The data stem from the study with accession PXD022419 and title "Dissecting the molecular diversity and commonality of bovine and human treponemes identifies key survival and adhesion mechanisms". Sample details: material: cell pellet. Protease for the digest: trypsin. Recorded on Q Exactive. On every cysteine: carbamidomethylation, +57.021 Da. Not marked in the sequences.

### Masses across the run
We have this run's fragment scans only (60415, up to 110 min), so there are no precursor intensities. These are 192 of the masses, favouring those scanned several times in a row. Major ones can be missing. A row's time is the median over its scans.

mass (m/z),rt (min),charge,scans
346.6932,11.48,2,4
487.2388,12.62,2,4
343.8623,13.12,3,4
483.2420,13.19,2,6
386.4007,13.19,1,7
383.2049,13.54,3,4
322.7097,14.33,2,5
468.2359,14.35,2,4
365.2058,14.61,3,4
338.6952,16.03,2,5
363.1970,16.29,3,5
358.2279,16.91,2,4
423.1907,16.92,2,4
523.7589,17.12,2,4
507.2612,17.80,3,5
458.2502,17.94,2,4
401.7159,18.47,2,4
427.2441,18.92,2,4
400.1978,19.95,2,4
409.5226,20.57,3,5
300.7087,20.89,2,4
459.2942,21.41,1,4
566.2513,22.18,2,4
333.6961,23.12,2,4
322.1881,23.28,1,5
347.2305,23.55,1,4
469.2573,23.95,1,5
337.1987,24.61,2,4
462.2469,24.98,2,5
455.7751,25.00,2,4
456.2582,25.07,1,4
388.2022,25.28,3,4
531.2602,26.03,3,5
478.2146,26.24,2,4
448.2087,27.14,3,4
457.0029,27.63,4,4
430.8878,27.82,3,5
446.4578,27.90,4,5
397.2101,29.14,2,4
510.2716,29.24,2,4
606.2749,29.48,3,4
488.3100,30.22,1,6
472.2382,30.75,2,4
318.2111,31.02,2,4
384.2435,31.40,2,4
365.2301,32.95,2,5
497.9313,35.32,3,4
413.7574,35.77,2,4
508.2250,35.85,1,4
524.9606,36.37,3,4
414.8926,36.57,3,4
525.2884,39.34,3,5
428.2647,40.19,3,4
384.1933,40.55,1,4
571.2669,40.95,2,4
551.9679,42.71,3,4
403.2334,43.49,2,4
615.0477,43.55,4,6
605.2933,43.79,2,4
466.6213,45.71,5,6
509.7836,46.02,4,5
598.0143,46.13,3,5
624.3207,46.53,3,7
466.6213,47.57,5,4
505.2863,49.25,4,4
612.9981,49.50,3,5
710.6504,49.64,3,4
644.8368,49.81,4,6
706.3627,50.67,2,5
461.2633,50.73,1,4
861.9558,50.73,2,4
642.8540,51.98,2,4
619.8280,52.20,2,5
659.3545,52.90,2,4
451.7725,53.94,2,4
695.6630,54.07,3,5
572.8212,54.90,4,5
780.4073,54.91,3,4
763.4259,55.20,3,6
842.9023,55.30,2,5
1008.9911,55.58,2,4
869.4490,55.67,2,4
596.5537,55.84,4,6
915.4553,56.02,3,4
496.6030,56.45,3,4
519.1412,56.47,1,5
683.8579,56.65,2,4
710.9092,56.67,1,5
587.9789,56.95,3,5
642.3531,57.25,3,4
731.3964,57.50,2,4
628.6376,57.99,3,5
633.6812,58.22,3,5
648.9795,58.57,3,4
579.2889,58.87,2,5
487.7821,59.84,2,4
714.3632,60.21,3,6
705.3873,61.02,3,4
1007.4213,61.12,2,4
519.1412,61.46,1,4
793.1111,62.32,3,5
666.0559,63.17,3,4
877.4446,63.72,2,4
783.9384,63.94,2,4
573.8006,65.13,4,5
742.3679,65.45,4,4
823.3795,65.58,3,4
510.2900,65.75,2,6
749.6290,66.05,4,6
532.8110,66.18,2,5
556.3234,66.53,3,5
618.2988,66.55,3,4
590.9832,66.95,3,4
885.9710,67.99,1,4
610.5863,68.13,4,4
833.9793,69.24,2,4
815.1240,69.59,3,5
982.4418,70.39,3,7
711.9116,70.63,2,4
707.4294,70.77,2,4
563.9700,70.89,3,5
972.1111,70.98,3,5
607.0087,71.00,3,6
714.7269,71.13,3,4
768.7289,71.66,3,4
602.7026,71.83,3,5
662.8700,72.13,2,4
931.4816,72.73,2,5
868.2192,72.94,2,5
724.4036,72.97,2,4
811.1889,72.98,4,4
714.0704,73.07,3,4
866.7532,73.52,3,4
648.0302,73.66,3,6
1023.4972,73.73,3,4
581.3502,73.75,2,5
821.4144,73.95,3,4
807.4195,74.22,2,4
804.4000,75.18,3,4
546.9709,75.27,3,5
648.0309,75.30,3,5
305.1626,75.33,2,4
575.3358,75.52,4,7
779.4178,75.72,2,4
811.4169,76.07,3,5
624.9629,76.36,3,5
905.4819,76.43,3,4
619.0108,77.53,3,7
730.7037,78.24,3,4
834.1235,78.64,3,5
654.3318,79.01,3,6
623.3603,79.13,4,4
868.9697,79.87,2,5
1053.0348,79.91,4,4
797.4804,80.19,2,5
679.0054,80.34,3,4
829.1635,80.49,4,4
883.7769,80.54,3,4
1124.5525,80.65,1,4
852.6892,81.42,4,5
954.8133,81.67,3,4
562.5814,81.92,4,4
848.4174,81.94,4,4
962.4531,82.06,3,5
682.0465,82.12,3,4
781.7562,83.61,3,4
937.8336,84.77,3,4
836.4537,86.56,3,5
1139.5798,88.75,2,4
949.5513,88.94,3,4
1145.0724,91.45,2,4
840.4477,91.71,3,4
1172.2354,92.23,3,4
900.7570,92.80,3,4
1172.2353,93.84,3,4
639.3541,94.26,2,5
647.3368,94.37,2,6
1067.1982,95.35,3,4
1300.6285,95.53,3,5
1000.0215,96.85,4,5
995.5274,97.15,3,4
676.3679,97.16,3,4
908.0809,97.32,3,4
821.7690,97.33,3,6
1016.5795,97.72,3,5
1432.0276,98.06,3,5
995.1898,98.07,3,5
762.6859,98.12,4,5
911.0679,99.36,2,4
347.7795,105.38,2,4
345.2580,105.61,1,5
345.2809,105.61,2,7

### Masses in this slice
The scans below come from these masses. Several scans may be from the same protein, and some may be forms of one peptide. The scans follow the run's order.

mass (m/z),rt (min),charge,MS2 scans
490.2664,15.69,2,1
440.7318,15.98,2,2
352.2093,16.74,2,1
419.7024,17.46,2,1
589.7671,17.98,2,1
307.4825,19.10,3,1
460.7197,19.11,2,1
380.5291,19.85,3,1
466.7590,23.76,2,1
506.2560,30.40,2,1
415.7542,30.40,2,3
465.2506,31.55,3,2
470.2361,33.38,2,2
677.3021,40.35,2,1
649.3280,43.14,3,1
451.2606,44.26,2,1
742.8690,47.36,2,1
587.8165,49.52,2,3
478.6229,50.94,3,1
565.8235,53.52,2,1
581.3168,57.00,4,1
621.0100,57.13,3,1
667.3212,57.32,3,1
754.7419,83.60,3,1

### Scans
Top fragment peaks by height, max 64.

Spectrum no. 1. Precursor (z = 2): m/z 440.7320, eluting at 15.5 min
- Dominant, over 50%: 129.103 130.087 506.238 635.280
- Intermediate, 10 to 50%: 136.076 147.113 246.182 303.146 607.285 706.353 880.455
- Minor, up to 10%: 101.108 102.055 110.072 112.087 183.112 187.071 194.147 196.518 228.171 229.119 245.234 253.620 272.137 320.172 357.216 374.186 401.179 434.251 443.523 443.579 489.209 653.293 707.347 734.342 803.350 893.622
Marked peaks:
ion	m/z
K immonium	101.108
E immonium	102.055
R-NH3 immonium	112.087
y1-H2O	129.103
y1-NH3	130.087
Y immonium	136.076
y1	147.113
int(AD)	187.071
y2-H2O	228.171
int(EV)	229.119
y2	246.182
b4²⁺	253.620
b2-NH3	303.146
b2	320.172
y3-H2O	357.216
b3-NH3	374.186
b4-NH3	489.209
b4	506.238
a5	607.285
b5	635.280
a6	706.353
b6	734.342
p	880.455
Assignment: YRADEVK
Chance of being right: 0.90
From: Peptidase S24 (FUT82_12545, A0AAE6IWX2, Treponema phagedenis)

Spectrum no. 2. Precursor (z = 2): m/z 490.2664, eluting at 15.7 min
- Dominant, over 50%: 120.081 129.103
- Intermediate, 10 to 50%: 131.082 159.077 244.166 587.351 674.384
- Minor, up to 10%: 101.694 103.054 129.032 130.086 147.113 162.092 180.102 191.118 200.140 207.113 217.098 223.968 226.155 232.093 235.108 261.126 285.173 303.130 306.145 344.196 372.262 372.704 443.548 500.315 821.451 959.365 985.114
Marked peaks:
ion	m/z
F immonium	120.081
y1-H2O	129.103
y1-NH3	130.086
a2	131.082
y1	147.113
b2	159.077
int(AK)	200.140
int(FS-CO)	207.113
int(FS-H2O)	217.098
y2-H2O	226.155
int(SSG)	232.093
int(FS)	235.108
y2	244.166
y6-H2O²⁺	285.173
int(SSGA)	303.130
b3	306.145
y3	372.262
y5	500.315
y6	587.351
y7	674.384
y8	821.451
Assignment: SAFSSGAKPK
Chance of being right: 0.99
From: Peptidase S24 (FUT82_12545, A0AAE6IWX2, Treponema phagedenis)

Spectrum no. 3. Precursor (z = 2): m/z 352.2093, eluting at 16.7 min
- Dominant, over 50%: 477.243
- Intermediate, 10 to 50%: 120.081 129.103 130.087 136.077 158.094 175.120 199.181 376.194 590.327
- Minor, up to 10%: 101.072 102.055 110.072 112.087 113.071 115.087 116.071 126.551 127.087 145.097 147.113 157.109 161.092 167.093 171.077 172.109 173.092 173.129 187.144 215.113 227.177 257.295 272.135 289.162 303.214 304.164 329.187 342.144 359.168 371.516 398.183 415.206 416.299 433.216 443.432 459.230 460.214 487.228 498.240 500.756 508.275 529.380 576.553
Marked peaks:
ion	m/z
R-NH3 immonium	112.087
y1-H2O	157.109
y1-NH3	158.094
y1	175.120
a2	199.181
y2-NH3	215.113
b2	227.177
y3-NH3	272.135
y3	289.162
y4-NH3	359.168
y4	376.194
y5-H2O	459.230
y5-NH3	460.214
y5	477.243
y6	590.327
Assignment: IITSGGR
Chance of being right: 0.98
From: Phosphoribosylamine--glycine ligase (purD, A0A0B7GZP3, Treponema phagedenis)

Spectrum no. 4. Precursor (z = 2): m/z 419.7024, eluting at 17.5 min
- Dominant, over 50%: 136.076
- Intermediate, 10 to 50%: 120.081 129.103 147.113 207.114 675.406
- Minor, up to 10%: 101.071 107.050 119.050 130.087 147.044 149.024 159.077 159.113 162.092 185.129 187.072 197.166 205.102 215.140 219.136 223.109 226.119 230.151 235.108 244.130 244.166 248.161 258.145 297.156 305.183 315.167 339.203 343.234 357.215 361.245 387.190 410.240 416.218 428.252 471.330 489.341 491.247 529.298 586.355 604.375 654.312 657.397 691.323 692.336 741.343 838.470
Marked peaks:
ion	m/z
Q immonium	101.071
F immonium	120.081
y1-H2O	129.103
y1-NH3	130.087
y1	147.113
a2	207.114
b2	235.108
y2-H2O	258.145
y3-H2O	387.190
y6	691.323
Assignment: FSAQEEK
Chance of being right: 0.90
From: Peptidase S24 (FUT82_12545, A0AAE6IWX2, Treponema phagedenis)

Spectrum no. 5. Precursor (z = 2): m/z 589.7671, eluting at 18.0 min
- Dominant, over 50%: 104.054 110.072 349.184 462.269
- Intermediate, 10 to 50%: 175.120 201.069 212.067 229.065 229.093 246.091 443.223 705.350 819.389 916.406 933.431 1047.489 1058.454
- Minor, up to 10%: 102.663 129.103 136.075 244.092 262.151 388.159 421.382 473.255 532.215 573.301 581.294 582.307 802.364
Marked peaks:
ion	m/z
M immonium	104.054
y1	175.120
b2-NH3	229.065
int(NN)	229.093
int(NE)	244.092
b2	246.091
y2	262.151
y3	349.184
y4	462.269
y5-H2O	573.301
y6	705.350
y7-NH3	802.364
y7	819.389
y8-NH3	916.406
y8	933.431
y9	1047.489
Assignment: MNNNNEISSR
Chance of being right: 0.99
From: Peptidase S24 (FUT82_12545, A0AAE6IWX2, Treponema phagedenis)

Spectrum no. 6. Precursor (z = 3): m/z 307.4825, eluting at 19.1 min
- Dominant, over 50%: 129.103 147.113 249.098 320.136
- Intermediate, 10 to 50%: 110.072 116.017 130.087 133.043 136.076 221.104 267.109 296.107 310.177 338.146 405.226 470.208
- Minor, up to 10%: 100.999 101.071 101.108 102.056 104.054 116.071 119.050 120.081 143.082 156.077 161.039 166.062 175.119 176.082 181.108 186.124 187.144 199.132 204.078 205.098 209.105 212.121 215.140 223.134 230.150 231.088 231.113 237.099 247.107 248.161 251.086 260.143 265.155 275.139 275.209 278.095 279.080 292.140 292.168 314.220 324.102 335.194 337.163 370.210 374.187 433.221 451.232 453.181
Marked peaks:
ion	m/z
K immonium	101.108
a1	102.056
H immonium	110.072
y1-H2O	129.103
y1-NH3	130.087
C(cam) immonium	133.043
Y immonium	136.076
y1	147.113
int(HA-CO)	181.108
int(HA)	209.105
b2-H2O	249.098
b2	267.109
y2-H2O	292.168
int(CY-CO)	296.107
y2	310.177
b3-H2O	320.136
int(CY)	324.102
b3	338.146
b4-H2O	433.221
b4	451.232
y3-NH3	453.181
y3	470.208
Assignment: EHALCYK
Chance of being right: 0.99
From: Phosphoribosylamine--glycine ligase (purD, A0A0B7GZP3, Treponema phagedenis)

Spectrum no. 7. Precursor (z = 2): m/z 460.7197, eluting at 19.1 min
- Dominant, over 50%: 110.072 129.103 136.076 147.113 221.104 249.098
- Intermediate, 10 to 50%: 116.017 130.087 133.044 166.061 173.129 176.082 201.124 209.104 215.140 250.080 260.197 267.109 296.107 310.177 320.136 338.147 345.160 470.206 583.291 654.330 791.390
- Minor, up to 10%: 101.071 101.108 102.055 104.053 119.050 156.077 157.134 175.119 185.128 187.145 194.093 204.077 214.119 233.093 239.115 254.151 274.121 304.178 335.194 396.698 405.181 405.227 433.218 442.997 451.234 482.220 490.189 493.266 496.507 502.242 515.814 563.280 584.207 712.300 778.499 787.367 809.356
Same neutral mass as scan 6, in a different charge state and at about the same time. The peaks in common include scan 6's b2, b3, b4, y1, y2 and y3.
Marked peaks:
ion	m/z
K immonium	101.108
a1	102.055
H immonium	110.072
y1-H2O	129.103
y1-NH3	130.087
C(cam) immonium	133.044
Y immonium	136.076
y1	147.113
int(AL-CO)	157.134
int(AL)	185.128
int(HA)	209.104
a2	239.115
b2-H2O	249.098
b2	267.109
int(LC)	274.121
y2	310.177
b3-H2O	320.136
b3	338.147
int(ALC)	345.160
b4-H2O	433.218
b4	451.234
y3	470.206
int(HALC)	482.220
y4	583.291
y5	654.330
y6	791.390
Assignment: EHALCYK
Chance of being right: 0.99
From: Phosphoribosylamine--glycine ligase (purD, A0A0B7GZP3, Treponema phagedenis)

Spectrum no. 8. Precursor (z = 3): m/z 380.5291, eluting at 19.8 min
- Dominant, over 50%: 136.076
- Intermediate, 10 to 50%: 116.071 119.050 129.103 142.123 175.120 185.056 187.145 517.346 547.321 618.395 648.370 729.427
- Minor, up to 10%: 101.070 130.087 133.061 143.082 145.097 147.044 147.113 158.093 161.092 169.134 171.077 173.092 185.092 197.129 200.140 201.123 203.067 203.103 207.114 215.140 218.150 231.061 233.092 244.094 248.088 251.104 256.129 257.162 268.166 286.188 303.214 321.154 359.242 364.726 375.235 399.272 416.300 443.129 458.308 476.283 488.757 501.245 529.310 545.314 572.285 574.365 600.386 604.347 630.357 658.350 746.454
Marked peaks:
ion	m/z
Q immonium	101.070
Y immonium	136.076
y1-NH3	158.093
y1	175.120
int(TT-H2O)	185.092
y3-NH3²⁺	200.140
int(DD-CO)	203.067
int(TT)	203.103
int(DD)	231.061
int(DQ)	244.094
a2	251.104
y2-NH3	286.188
y2	303.214
y6-H2O²⁺	364.726
y3-NH3	399.272
y3	416.300
y8²⁺	488.757
y4	517.346
y5-H2O	600.386
y5	618.395
y6-NH3	729.427
y6	746.454
Assignment: YDDQTTLKR
Chance of being right: 0.99
From: Peptidase S24 (FUT82_12545, A0AAE6IWX2, Treponema phagedenis)
Likely interfering peptide: ITATTVR [z=2] - b2 215.140, y3 375.235, y4 476.283, y5 547.321, y6 648.370

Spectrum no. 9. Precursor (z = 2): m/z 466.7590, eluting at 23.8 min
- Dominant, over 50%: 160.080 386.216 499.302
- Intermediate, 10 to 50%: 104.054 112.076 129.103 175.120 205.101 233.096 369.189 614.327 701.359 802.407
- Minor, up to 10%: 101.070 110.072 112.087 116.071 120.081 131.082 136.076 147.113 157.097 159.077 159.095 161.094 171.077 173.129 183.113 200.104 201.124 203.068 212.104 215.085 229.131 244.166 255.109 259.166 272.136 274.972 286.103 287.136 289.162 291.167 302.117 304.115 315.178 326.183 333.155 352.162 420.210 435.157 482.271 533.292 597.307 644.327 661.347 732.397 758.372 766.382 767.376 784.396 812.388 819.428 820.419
Marked peaks:
ion	m/z
Q immonium	101.070
y1-H2O	129.103
y1	147.113
a2	173.129
b2-H2O	183.113
b2	201.124
a3	244.166
y3	291.167
y4	420.210
y5	533.292
y6-NH3	644.327
y6	661.347
y7	732.397
y8-NH3	802.407
y8	819.428
Assignment: ISAQLEGSK
Chance of being right: 0.90
From: Phosphoribosylamine--glycine ligase (purD, A0A0B7GZP3, Treponema phagedenis)
Likely interfering peptide: MTSDIPNR [z=2] - y1 175.120, b2 233.096, y2 289.162, y3 386.216, b4 435.157, y4 499.302, y5 614.327, y6 701.359

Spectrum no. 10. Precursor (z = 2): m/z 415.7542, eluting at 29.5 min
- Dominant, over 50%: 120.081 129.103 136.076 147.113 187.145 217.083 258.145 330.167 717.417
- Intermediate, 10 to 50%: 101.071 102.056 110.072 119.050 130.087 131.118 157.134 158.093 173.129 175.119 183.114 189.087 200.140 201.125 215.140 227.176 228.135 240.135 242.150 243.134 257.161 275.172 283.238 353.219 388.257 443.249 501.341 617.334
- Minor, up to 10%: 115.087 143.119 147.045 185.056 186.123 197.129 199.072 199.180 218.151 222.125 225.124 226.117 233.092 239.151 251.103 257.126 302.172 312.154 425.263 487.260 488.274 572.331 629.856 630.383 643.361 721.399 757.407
Marked peaks:
ion	m/z
Q immonium	101.071
E immonium	102.056
y1-H2O	129.103
y1-NH3	130.087
y1	147.113
a2	173.129
b2-H2O	183.114
b2	201.125
y2-H2O	257.161
y2-NH3	258.145
y2	275.172
a3	302.172
b3-H2O	312.154
b3	330.167
y3	388.257
b4	443.249
y4	501.341
y5	630.383
y6	717.417
Assignment: ISEILQK
Chance of being right: 0.99
From: Phosphoribosylamine--glycine ligase (purD, A0A0B7GZP3, Treponema phagedenis)

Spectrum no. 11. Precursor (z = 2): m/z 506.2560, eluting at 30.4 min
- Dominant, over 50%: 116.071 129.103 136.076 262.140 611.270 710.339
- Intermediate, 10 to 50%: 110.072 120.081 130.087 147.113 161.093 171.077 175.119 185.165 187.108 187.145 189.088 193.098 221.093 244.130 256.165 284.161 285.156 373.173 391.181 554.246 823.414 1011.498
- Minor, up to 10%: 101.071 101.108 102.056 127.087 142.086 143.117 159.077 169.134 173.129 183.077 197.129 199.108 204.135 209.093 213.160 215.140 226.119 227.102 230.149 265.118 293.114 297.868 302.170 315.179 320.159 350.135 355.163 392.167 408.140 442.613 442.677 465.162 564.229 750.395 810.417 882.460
Marked peaks:
ion	m/z
K immonium	101.108
E immonium	102.056
y1-H2O	129.103
y1-NH3	130.087
Y immonium	136.076
y1	147.113
a2	161.093
b2-H2O	171.077
int(LV-CO)	185.165
int(TL-CO)	187.145
b2	189.088
int(GY-CO)	193.098
int(TL-H2O)	197.129
int(LV)	213.160
int(TL)	215.140
int(GY)	221.093
y2-H2O	244.130
y2	262.140
int(YE-CO)	265.118
b3-H2O	284.161
int(YE)	293.114
b3	302.170
int(VGY)	320.159
int(GYE)	350.135
y3-H2O	373.173
y3	391.181
int(YED)	408.140
int(GYED)	465.162
y4	554.246
y5	611.270
y6	710.339
y7	823.414
p	1011.498
Assignment: STLVGYEDK
Chance of being right: 0.99
From: Peptidase S24 (FUT82_12545, A0AAE6IWX2, Treponema phagedenis)

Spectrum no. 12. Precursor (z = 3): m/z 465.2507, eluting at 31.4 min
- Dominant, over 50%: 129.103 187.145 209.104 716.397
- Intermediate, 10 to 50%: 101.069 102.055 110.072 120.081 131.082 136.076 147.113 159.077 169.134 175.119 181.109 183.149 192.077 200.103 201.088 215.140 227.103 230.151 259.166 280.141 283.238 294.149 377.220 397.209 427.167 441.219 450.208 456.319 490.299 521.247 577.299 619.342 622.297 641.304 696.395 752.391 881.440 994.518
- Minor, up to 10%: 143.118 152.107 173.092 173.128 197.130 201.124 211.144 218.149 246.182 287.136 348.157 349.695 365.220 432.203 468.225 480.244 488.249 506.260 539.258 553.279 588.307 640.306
Against scan 9, this peptide measures about 461.23 Da heavier. Recurring here: that scan's b2 and y1. Shifted by that mass: scan 9's y3 to 752.391 (y7 here), y4 to 881.440 (y8 here), y5 to 994.518 (y9 here).
Marked peaks:
ion	m/z
E immonium	102.055
F immonium	120.081
y1-H2O	129.103
y1	147.113
a2	173.128
b2	201.124
y2	218.149
y3	365.220
y8²⁺	441.219
y4	480.244
b10-H2O²⁺	506.260
y10-NH3²⁺	553.279
y11-H2O²⁺	588.307
y7	752.391
y8	881.440
y9	994.518
Assignment: ISAQLEGSKDFAK
Chance of being right: 0.99
From: Phosphoribosylamine--glycine ligase (purD, A0A0B7GZP3, Treponema phagedenis)

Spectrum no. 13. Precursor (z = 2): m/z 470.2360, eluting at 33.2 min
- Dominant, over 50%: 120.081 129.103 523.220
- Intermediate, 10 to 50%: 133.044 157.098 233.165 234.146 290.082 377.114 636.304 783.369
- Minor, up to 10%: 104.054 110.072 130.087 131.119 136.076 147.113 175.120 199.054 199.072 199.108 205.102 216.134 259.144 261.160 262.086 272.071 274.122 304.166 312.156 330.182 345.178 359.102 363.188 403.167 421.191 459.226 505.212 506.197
Marked peaks:
ion	m/z
F immonium	120.081
a2	129.103
y1-NH3	130.087
C(cam) immonium	133.044
y1	147.113
b2	157.098
y2-H2O	216.134
int(FI-CO)	233.165
y2	234.146
int(FI)	261.160
int(CE-CO)	262.086
int(CE-H2O)	272.071
int(IC)	274.122
int(CE)	290.082
b3	304.166
y3-H2O	345.178
int(CES-H2O)	359.102
y3	363.188
int(CES)	377.114
int(ICE)	403.167
int(FIC)	421.191
y4-H2O	505.212
y4-NH3	506.197
y4	523.220
y5	636.304
y6	783.369
Assignment: GVFICESK
Chance of being right: 0.99
From: Phosphoribosylamine--glycine ligase (purD, A0A0B7GZP3, Treponema phagedenis)

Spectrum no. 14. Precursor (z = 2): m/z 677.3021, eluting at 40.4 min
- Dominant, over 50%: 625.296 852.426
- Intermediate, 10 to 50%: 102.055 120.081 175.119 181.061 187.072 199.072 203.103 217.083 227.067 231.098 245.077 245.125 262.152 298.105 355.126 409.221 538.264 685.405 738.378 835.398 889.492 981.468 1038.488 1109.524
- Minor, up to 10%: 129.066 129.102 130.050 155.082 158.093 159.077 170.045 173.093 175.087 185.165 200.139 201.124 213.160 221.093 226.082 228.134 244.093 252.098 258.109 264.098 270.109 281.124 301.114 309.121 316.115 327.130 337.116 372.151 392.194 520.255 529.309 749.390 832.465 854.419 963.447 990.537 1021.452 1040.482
Marked peaks:
ion	m/z
a1	102.055
F immonium	120.081
int(AG)	129.066
y1-NH3	158.093
int(DA-CO)	159.077
y1	175.119
int(DA)	187.072
int(NL-CO)	200.139
int(LS)	201.124
a2	217.083
int(EN-H2O)	226.082
b2-H2O	227.067
int(NL)	228.134
int(EN)	244.093
b2	245.077
y2-NH3	245.125
int(AGE)	258.109
y2	262.152
b3-H2O	298.105
int(GEN)	301.114
b3	316.115
b4-H2O	355.126
int(AGEN)	372.151
y3-NH3	392.194
y3	409.221
y4-H2O	520.255
y4	538.264
y5	625.296
y6	738.378
y7-NH3	835.398
y7	852.426
y8-H2O	963.447
y8	981.468
y9-NH3	1021.452
y9	1038.488
y10	1109.524
Assignment: EDAGENLSEFSR
Chance of being right: 0.99
From: Peptidase S24 (FUT82_12545, A0AAE6IWX2, Treponema phagedenis)

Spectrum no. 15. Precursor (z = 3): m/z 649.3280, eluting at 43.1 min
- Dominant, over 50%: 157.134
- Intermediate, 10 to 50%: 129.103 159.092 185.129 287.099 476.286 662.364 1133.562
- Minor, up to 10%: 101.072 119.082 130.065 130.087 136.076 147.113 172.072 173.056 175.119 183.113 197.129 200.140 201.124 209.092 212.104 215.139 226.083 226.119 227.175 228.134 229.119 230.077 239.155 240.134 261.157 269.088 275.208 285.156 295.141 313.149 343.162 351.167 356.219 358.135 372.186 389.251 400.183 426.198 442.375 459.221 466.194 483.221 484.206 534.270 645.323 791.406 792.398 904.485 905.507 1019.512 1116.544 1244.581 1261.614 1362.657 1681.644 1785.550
Marked peaks:
ion	m/z
Q immonium	101.072
y1-H2O	129.103
y1-NH3	130.087
y1	147.113
a2	157.134
W immonium	159.092
int(GN)	172.072
int(DG)	173.056
b2	185.129
int(LT-H2O)	197.129
int(NL-CO)	200.140
int(ID-CO)	201.124
int(LT)	215.139
int(NL)	228.134
int(ID)	229.119
int(ND)	230.077
y2	275.208
int(GNL)	285.156
int(DGN)	287.099
int(NDL)	343.162
int(QND)	358.135
y3	389.251
int(IDGN)	400.183
y4	476.286
y5	662.364
y6	791.406
y7	904.485
y8	1019.512
y9-NH3	1116.544
y9	1133.562
y10-NH3	1244.581
y10	1261.614
y11	1362.657
Assignment: AIDGNLTQNDLEWSNKK
Chance of being right: 0.99
From: Phosphoribosylamine--glycine ligase (purD, A0A0B7GZP3, Treponema phagedenis)

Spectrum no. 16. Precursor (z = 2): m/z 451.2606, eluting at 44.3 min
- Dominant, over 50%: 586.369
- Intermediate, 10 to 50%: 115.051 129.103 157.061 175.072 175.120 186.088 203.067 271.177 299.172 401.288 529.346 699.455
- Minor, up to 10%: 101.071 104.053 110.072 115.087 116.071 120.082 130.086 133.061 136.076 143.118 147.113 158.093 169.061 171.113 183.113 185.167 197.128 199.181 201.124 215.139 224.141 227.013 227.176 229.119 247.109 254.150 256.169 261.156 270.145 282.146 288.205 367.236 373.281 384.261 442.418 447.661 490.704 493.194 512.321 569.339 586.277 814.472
Marked peaks:
ion	m/z
Q immonium	101.071
int(LG-CO)	143.118
y1-NH3	158.093
int(LG)	171.113
a2	175.072
y1	175.120
int(GQ)	186.088
int(IL-CO)	199.181
int(DL-CO)	201.124
b2	203.067
int(IL)	227.176
int(DL)	229.119
y2-NH3	271.177
y2	288.205
int(LGQ)	299.172
y3-NH3	384.261
y3	401.288
y4-NH3	512.321
y4	529.346
y5-NH3	569.339
y5	586.369
y6	699.455
Assignment: SDLGQILR
Chance of being right: 0.99
From: Phosphoribosylamine--glycine ligase (purD, A0A0B7GZP3, Treponema phagedenis)

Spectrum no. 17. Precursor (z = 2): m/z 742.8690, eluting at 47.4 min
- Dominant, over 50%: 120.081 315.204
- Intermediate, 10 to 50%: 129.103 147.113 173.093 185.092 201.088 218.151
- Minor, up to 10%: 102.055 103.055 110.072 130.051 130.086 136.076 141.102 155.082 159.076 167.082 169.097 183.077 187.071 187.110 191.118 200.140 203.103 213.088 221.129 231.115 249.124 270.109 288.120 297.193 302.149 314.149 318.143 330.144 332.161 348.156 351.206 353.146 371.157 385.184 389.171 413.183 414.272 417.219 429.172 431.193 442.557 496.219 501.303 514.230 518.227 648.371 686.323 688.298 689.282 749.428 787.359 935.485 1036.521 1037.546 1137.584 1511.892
Marked peaks:
ion	m/z
a1	102.055
F immonium	120.081
y1-H2O	129.103
y1-NH3	130.086
int(PA-CO)	141.102
y1	147.113
int(TG)	159.076
int(PA)	169.097
a2	173.093
b2-H2O	183.077
int(TT-H2O)	185.092
int(GE)	187.071
int(SV)	187.110
y2-H2O	200.140
b2	201.088
int(TT)	203.103
y2	218.151
int(FT-CO)	221.129
int(FT-H2O)	231.115
int(FT)	249.124
int(TGE-H2O)	270.109
int(TGE)	288.120
y3-H2O	297.193
y3	315.204
b3-H2O	330.144
b3	348.156
y4	414.272
b4-H2O	431.193
y5	501.303
y6	648.371
y7	749.428
y9	935.485
y11	1137.584
Assignment: EAFTTGETFSVPAK
Chance of being right: 0.99
From: Peptidase S24 (FUT82_12545, A0AAE6IWX2, Treponema phagedenis)

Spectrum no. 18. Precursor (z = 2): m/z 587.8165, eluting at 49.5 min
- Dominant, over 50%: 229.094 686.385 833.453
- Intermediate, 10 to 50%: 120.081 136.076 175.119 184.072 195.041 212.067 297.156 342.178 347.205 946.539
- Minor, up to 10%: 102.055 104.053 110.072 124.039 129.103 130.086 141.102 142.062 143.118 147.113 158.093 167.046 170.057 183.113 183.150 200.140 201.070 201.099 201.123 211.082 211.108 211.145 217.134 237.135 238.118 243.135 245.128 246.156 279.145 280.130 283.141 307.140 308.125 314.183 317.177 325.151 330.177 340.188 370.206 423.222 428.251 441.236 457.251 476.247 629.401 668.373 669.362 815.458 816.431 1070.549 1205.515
Marked peaks:
ion	m/z
E immonium	102.055
F immonium	120.081
y1-NH3	158.093
y1	175.119
int(PL-CO)	183.150
a2	201.099
b2-H2O	211.082
int(PL)	211.145
b2-NH3	212.067
int(FP-CO)	217.134
b2	229.094
int(LE)	243.135
int(FP)	245.128
y2	246.156
a3	314.183
b3-NH3	325.151
y3-NH3	330.177
int(PLE)	340.188
b3	342.178
y3	347.205
int(PLET)	441.236
y4	476.247
y6-H2O	668.373
y6-NH3	669.362
y6	686.385
y7-NH3	816.431
y7	833.453
y8	946.539
Assignment: NNIFPLETAR
Chance of being right: 0.99
From: Phosphoribosylamine--glycine ligase (purD, A0A0B7GZP3, Treponema phagedenis)

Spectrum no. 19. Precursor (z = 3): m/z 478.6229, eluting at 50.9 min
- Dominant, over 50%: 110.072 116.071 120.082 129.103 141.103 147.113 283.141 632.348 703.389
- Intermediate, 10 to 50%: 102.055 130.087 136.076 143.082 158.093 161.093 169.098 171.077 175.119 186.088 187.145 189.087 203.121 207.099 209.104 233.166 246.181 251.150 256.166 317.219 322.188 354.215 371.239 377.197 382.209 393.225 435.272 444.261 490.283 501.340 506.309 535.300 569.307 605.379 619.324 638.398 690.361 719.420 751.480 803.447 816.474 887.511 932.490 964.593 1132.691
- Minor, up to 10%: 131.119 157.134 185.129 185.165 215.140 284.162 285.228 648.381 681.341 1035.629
Marked peaks:
ion	m/z
H immonium	110.072
y1-H2O	129.103
y1-NH3	130.087
y1	147.113
a2	161.093
b2-H2O	171.077
b2	189.087
y2	246.181
int(AIA)	256.166
int(PAN)	283.141
b3-H2O	284.162
y3	317.219
int(LHA)	322.188
int(PANV)	382.209
int(HAIA)	393.225
int(LHAI)	435.272
y5	501.340
int(PANVLH)	632.348
y6	638.398
y7	751.480
y9	964.593
y10	1035.629
y11	1132.691
Assignment: STIPANVLHAIAVK
Chance of being right: 0.99
From: Peptidase S24 (FUT82_12545, A0AAE6IWX2, Treponema phagedenis)
Likely interfering peptide: FINKEIAELAMR [z=3] - y1 175.119, y3 377.197, y4 490.283, y5 619.324, y6 690.361, y7 803.447, y8 932.490

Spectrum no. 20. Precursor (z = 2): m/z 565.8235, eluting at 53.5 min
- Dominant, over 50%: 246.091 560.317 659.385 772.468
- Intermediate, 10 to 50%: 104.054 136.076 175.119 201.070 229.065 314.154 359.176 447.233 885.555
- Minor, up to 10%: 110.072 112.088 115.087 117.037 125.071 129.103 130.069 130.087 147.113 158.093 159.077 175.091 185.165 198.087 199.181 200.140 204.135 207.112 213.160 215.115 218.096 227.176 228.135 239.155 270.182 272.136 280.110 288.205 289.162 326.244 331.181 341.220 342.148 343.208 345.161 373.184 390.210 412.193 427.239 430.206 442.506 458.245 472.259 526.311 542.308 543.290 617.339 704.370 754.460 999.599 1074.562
Marked peaks:
ion	m/z
M immonium	104.054
R-NH3 immonium	112.088
y1-NH3	158.093
int(GT)	159.077
y1	175.119
int(LV-CO)	185.165
int(IL-CO)	199.181
int(NI-CO)	200.140
int(LV)	213.160
y2-NH3	215.115
a2	218.096
int(IL)	227.176
int(NI)	228.135
b2-NH3	229.065
b2	246.091
int(VIG)	270.182
y3-NH3	272.136
y3	289.162
int(ILV)	326.244
a3	331.181
int(NIL)	341.220
b3-NH3	342.148
b3	359.176
y4-NH3	373.184
y4	390.210
y5-NH3	430.206
y5	447.233
b4	472.259
y6-H2O	542.308
y6-NH3	543.290
y6	560.317
y7	659.385
y8-H2O	754.460
y8	772.468
y9	885.555
y10	999.599
Assignment: MNILVIGTGGR
Chance of being right: 0.99
From: Phosphoribosylamine--glycine ligase (purD, A0A0B7GZP3, Treponema phagedenis)

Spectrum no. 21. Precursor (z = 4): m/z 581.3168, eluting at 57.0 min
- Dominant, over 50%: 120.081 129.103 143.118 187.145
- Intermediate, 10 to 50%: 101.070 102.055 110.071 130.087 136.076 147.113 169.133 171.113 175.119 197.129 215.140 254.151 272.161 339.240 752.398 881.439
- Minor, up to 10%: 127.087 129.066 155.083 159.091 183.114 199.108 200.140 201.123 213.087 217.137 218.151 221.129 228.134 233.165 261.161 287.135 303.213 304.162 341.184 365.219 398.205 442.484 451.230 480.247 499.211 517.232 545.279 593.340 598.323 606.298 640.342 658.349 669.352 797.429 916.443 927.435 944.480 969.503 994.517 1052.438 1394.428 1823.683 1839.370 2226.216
Against scan 12, the neutral mass is about 928.51 Da heavier. Shared peaks include that scan's y1, y2, y3, y4, y7, y8 and y9.
Marked peaks:
ion	m/z
Q immonium	101.070
E immonium	102.055
F immonium	120.081
int(GP-CO)	127.087
y1-H2O	129.103
y1-NH3	130.087
a2	143.118
y1	147.113
int(GP)	155.083
b2	171.113
y3²⁺	183.114
int(LT-CO)	187.145
int(LT-H2O)	197.129
y2-H2O	200.140
y2-NH3	201.123
int(PD)	213.087
int(LT)	215.140
y2	218.151
int(IF-CO)	233.165
b3-H2O	254.151
int(IF)	261.161
b3	272.161
int(SAQ)	287.135
int(PDK)	341.184
y3	365.219
int(GPDK)	398.205
y4	480.247
y7	752.398
y8	881.439
y18²⁺	969.503
y9	994.517
Assignment: GLTIFGPDKISAQLEGSKDFAK
Chance of being right: 0.90
From: Phosphoribosylamine--glycine ligase (purD, A0A0B7GZP3, Treponema phagedenis)

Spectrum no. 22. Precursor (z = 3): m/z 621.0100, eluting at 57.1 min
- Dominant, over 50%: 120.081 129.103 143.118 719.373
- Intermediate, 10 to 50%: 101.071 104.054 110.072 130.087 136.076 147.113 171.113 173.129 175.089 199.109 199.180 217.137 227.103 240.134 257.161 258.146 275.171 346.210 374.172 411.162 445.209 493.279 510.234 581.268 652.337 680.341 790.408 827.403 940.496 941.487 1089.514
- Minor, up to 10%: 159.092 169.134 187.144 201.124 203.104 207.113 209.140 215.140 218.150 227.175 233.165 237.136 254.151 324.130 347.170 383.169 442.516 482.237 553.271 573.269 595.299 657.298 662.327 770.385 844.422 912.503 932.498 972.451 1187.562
Marked peaks:
ion	m/z
Q immonium	101.071
F immonium	120.081
y1-H2O	129.103
y1-NH3	130.087
a2	143.118
y1	147.113
b2	171.113
b3-H2O	254.151
y5-H2O²⁺	258.146
y9	932.498
Assignment: GLTIFGPDKISAQLEGSK
Chance of being right: 0.60
From: Phosphoribosylamine--glycine ligase (purD, A0A0B7GZP3, Treponema phagedenis), if the peptide is right
Likely interfering peptide: GLSGEHVFLMAPEFAQK [z=3] - y2 275.171, y3 346.210, y4 493.279, b6 581.268, b7 680.341, y6 719.373, y7 790.408, b8 827.403

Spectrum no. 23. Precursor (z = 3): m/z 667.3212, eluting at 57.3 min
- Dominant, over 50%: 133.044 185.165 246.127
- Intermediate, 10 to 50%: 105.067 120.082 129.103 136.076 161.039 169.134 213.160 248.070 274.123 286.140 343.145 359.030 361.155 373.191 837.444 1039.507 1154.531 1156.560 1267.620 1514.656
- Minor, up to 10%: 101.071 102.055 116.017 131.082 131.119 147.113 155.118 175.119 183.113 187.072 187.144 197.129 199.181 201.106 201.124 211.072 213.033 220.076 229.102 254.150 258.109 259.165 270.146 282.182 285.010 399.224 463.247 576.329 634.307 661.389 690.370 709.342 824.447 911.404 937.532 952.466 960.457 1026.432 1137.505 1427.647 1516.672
Marked peaks:
ion	m/z
F immonium	120.082
y1-H2O	129.103
C(cam) immonium	133.044
y1	147.113
a2	185.165
b2	213.160
int(CIS-H2O)	343.145
int(CIS)	361.155
b3	373.191
y3	463.247
y4	576.329
y10²⁺	634.307
y5	690.370
y6	837.444
y7	952.466
y8	1039.507
y9-NH3	1137.505
y9	1154.531
y10	1267.620
y11	1427.647
y12	1514.656
Assignment: VLCISCIDSDFNLCRK
Chance of being right: 0.99
From: Phosphoribosylamine--glycine ligase (purD, A0A0B7GZP3, Treponema phagedenis)

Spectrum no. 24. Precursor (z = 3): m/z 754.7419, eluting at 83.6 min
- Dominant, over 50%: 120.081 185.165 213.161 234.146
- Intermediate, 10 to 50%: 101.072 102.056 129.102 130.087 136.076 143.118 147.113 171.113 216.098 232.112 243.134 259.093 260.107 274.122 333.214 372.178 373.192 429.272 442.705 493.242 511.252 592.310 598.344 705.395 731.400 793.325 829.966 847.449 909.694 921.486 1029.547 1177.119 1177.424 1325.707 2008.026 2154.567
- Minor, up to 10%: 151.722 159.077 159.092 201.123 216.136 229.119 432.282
Marked peaks:
ion	m/z
Q immonium	101.072
E immonium	102.056
F immonium	120.081
y1-H2O	129.102
y1-NH3	130.087
int(GI-CO)	143.118
y1	147.113
int(AS)	159.077
int(GI)	171.113
a2	185.165
b2	213.161
int(SQ)	216.098
y2-H2O	216.136
int(CV-CO)	232.112
y2	234.146
int(LE)	243.134
int(EE)	259.093
int(CV)	260.107
int(LC)	274.122
y3	333.214
int(LEE)	372.178
int(LCV)	373.192
y4	432.282
y5	592.310
y6	705.395
b6	731.400
b12-NH3	1325.707
Assignment: VILEEFLQGIEASQLCVVSK
Chance of being right: 0.90
From: Phosphoribosylamine--glycine ligase (purD, A0A0B7GZP3, Treponema phagedenis)

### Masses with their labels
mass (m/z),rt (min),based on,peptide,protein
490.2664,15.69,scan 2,SAFSSGAKPK,Peptidase S24 (A0AAE6IWX2)
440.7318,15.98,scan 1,YRADEVK,Peptidase S24 (A0AAE6IWX2)
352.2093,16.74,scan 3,IITSGGR,purD
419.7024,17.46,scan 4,FSAQEEK,Peptidase S24 (A0AAE6IWX2)
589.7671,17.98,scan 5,MNNNNEISSR,Peptidase S24 (A0AAE6IWX2)
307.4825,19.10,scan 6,EHALCYK,purD
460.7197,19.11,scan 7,EHALCYK,purD
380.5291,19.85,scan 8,YDDQTTLKR,Peptidase S24 (A0AAE6IWX2)
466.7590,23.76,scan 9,ISAQLEGSK,purD
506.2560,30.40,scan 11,STLVGYEDK,Peptidase S24 (A0AAE6IWX2)
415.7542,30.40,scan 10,ISEILQK,purD
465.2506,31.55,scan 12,ISAQLEGSKDFAK,purD
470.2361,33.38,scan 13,GVFICESK,purD
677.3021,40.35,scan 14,EDAGENLSEFSR,Peptidase S24 (A0AAE6IWX2)
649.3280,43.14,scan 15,AIDGNLTQNDLEWSNKK,purD
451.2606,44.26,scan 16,SDLGQILR,purD
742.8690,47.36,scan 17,EAFTTGETFSVPAK,Peptidase S24 (A0AAE6IWX2)
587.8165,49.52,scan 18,NNIFPLETAR,purD
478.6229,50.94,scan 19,STIPANVLHAIAVK,Peptidase S24 (A0AAE6IWX2)
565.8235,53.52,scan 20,MNILVIGTGGR,purD
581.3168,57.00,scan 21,GLTIFGPDKISAQLEGSKDFAK,purD
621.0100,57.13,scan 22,GLTIFGPDKISAQLEGSK (uncertain),"purD, if the peptide is right"
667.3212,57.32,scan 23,VLCISCIDSDFNLCRK,purD
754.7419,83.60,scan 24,VILEEFLQGIEASQLCVVSK,purD

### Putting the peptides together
- Scans 1, 2, 4, 5, 8, 11, 14, 17 and 19: 9 peptides of Peptidase S24 (FUT82_12545, A0AAE6IWX2, Treponema phagedenis). These scans cover residues 1-10, 16-27, 34-56, 132-138, 151-160, 167-173, 206-219 and 266-274 of its 321 residues.
- Scans 3, 6, 7, 9, 10, 12, 13, 15, 16, 18, 20, 21, 23 and 24: 13 peptides of Phosphoribosylamine--glycine ligase (purD, A0A0B7GZP3, Treponema phagedenis). These scans cover residues 1-18, 86-107, 152-159, 182-211, 245-251, 301-308, 310-326 and 371-393 of its 416 residues. Scan 22 may belong here too.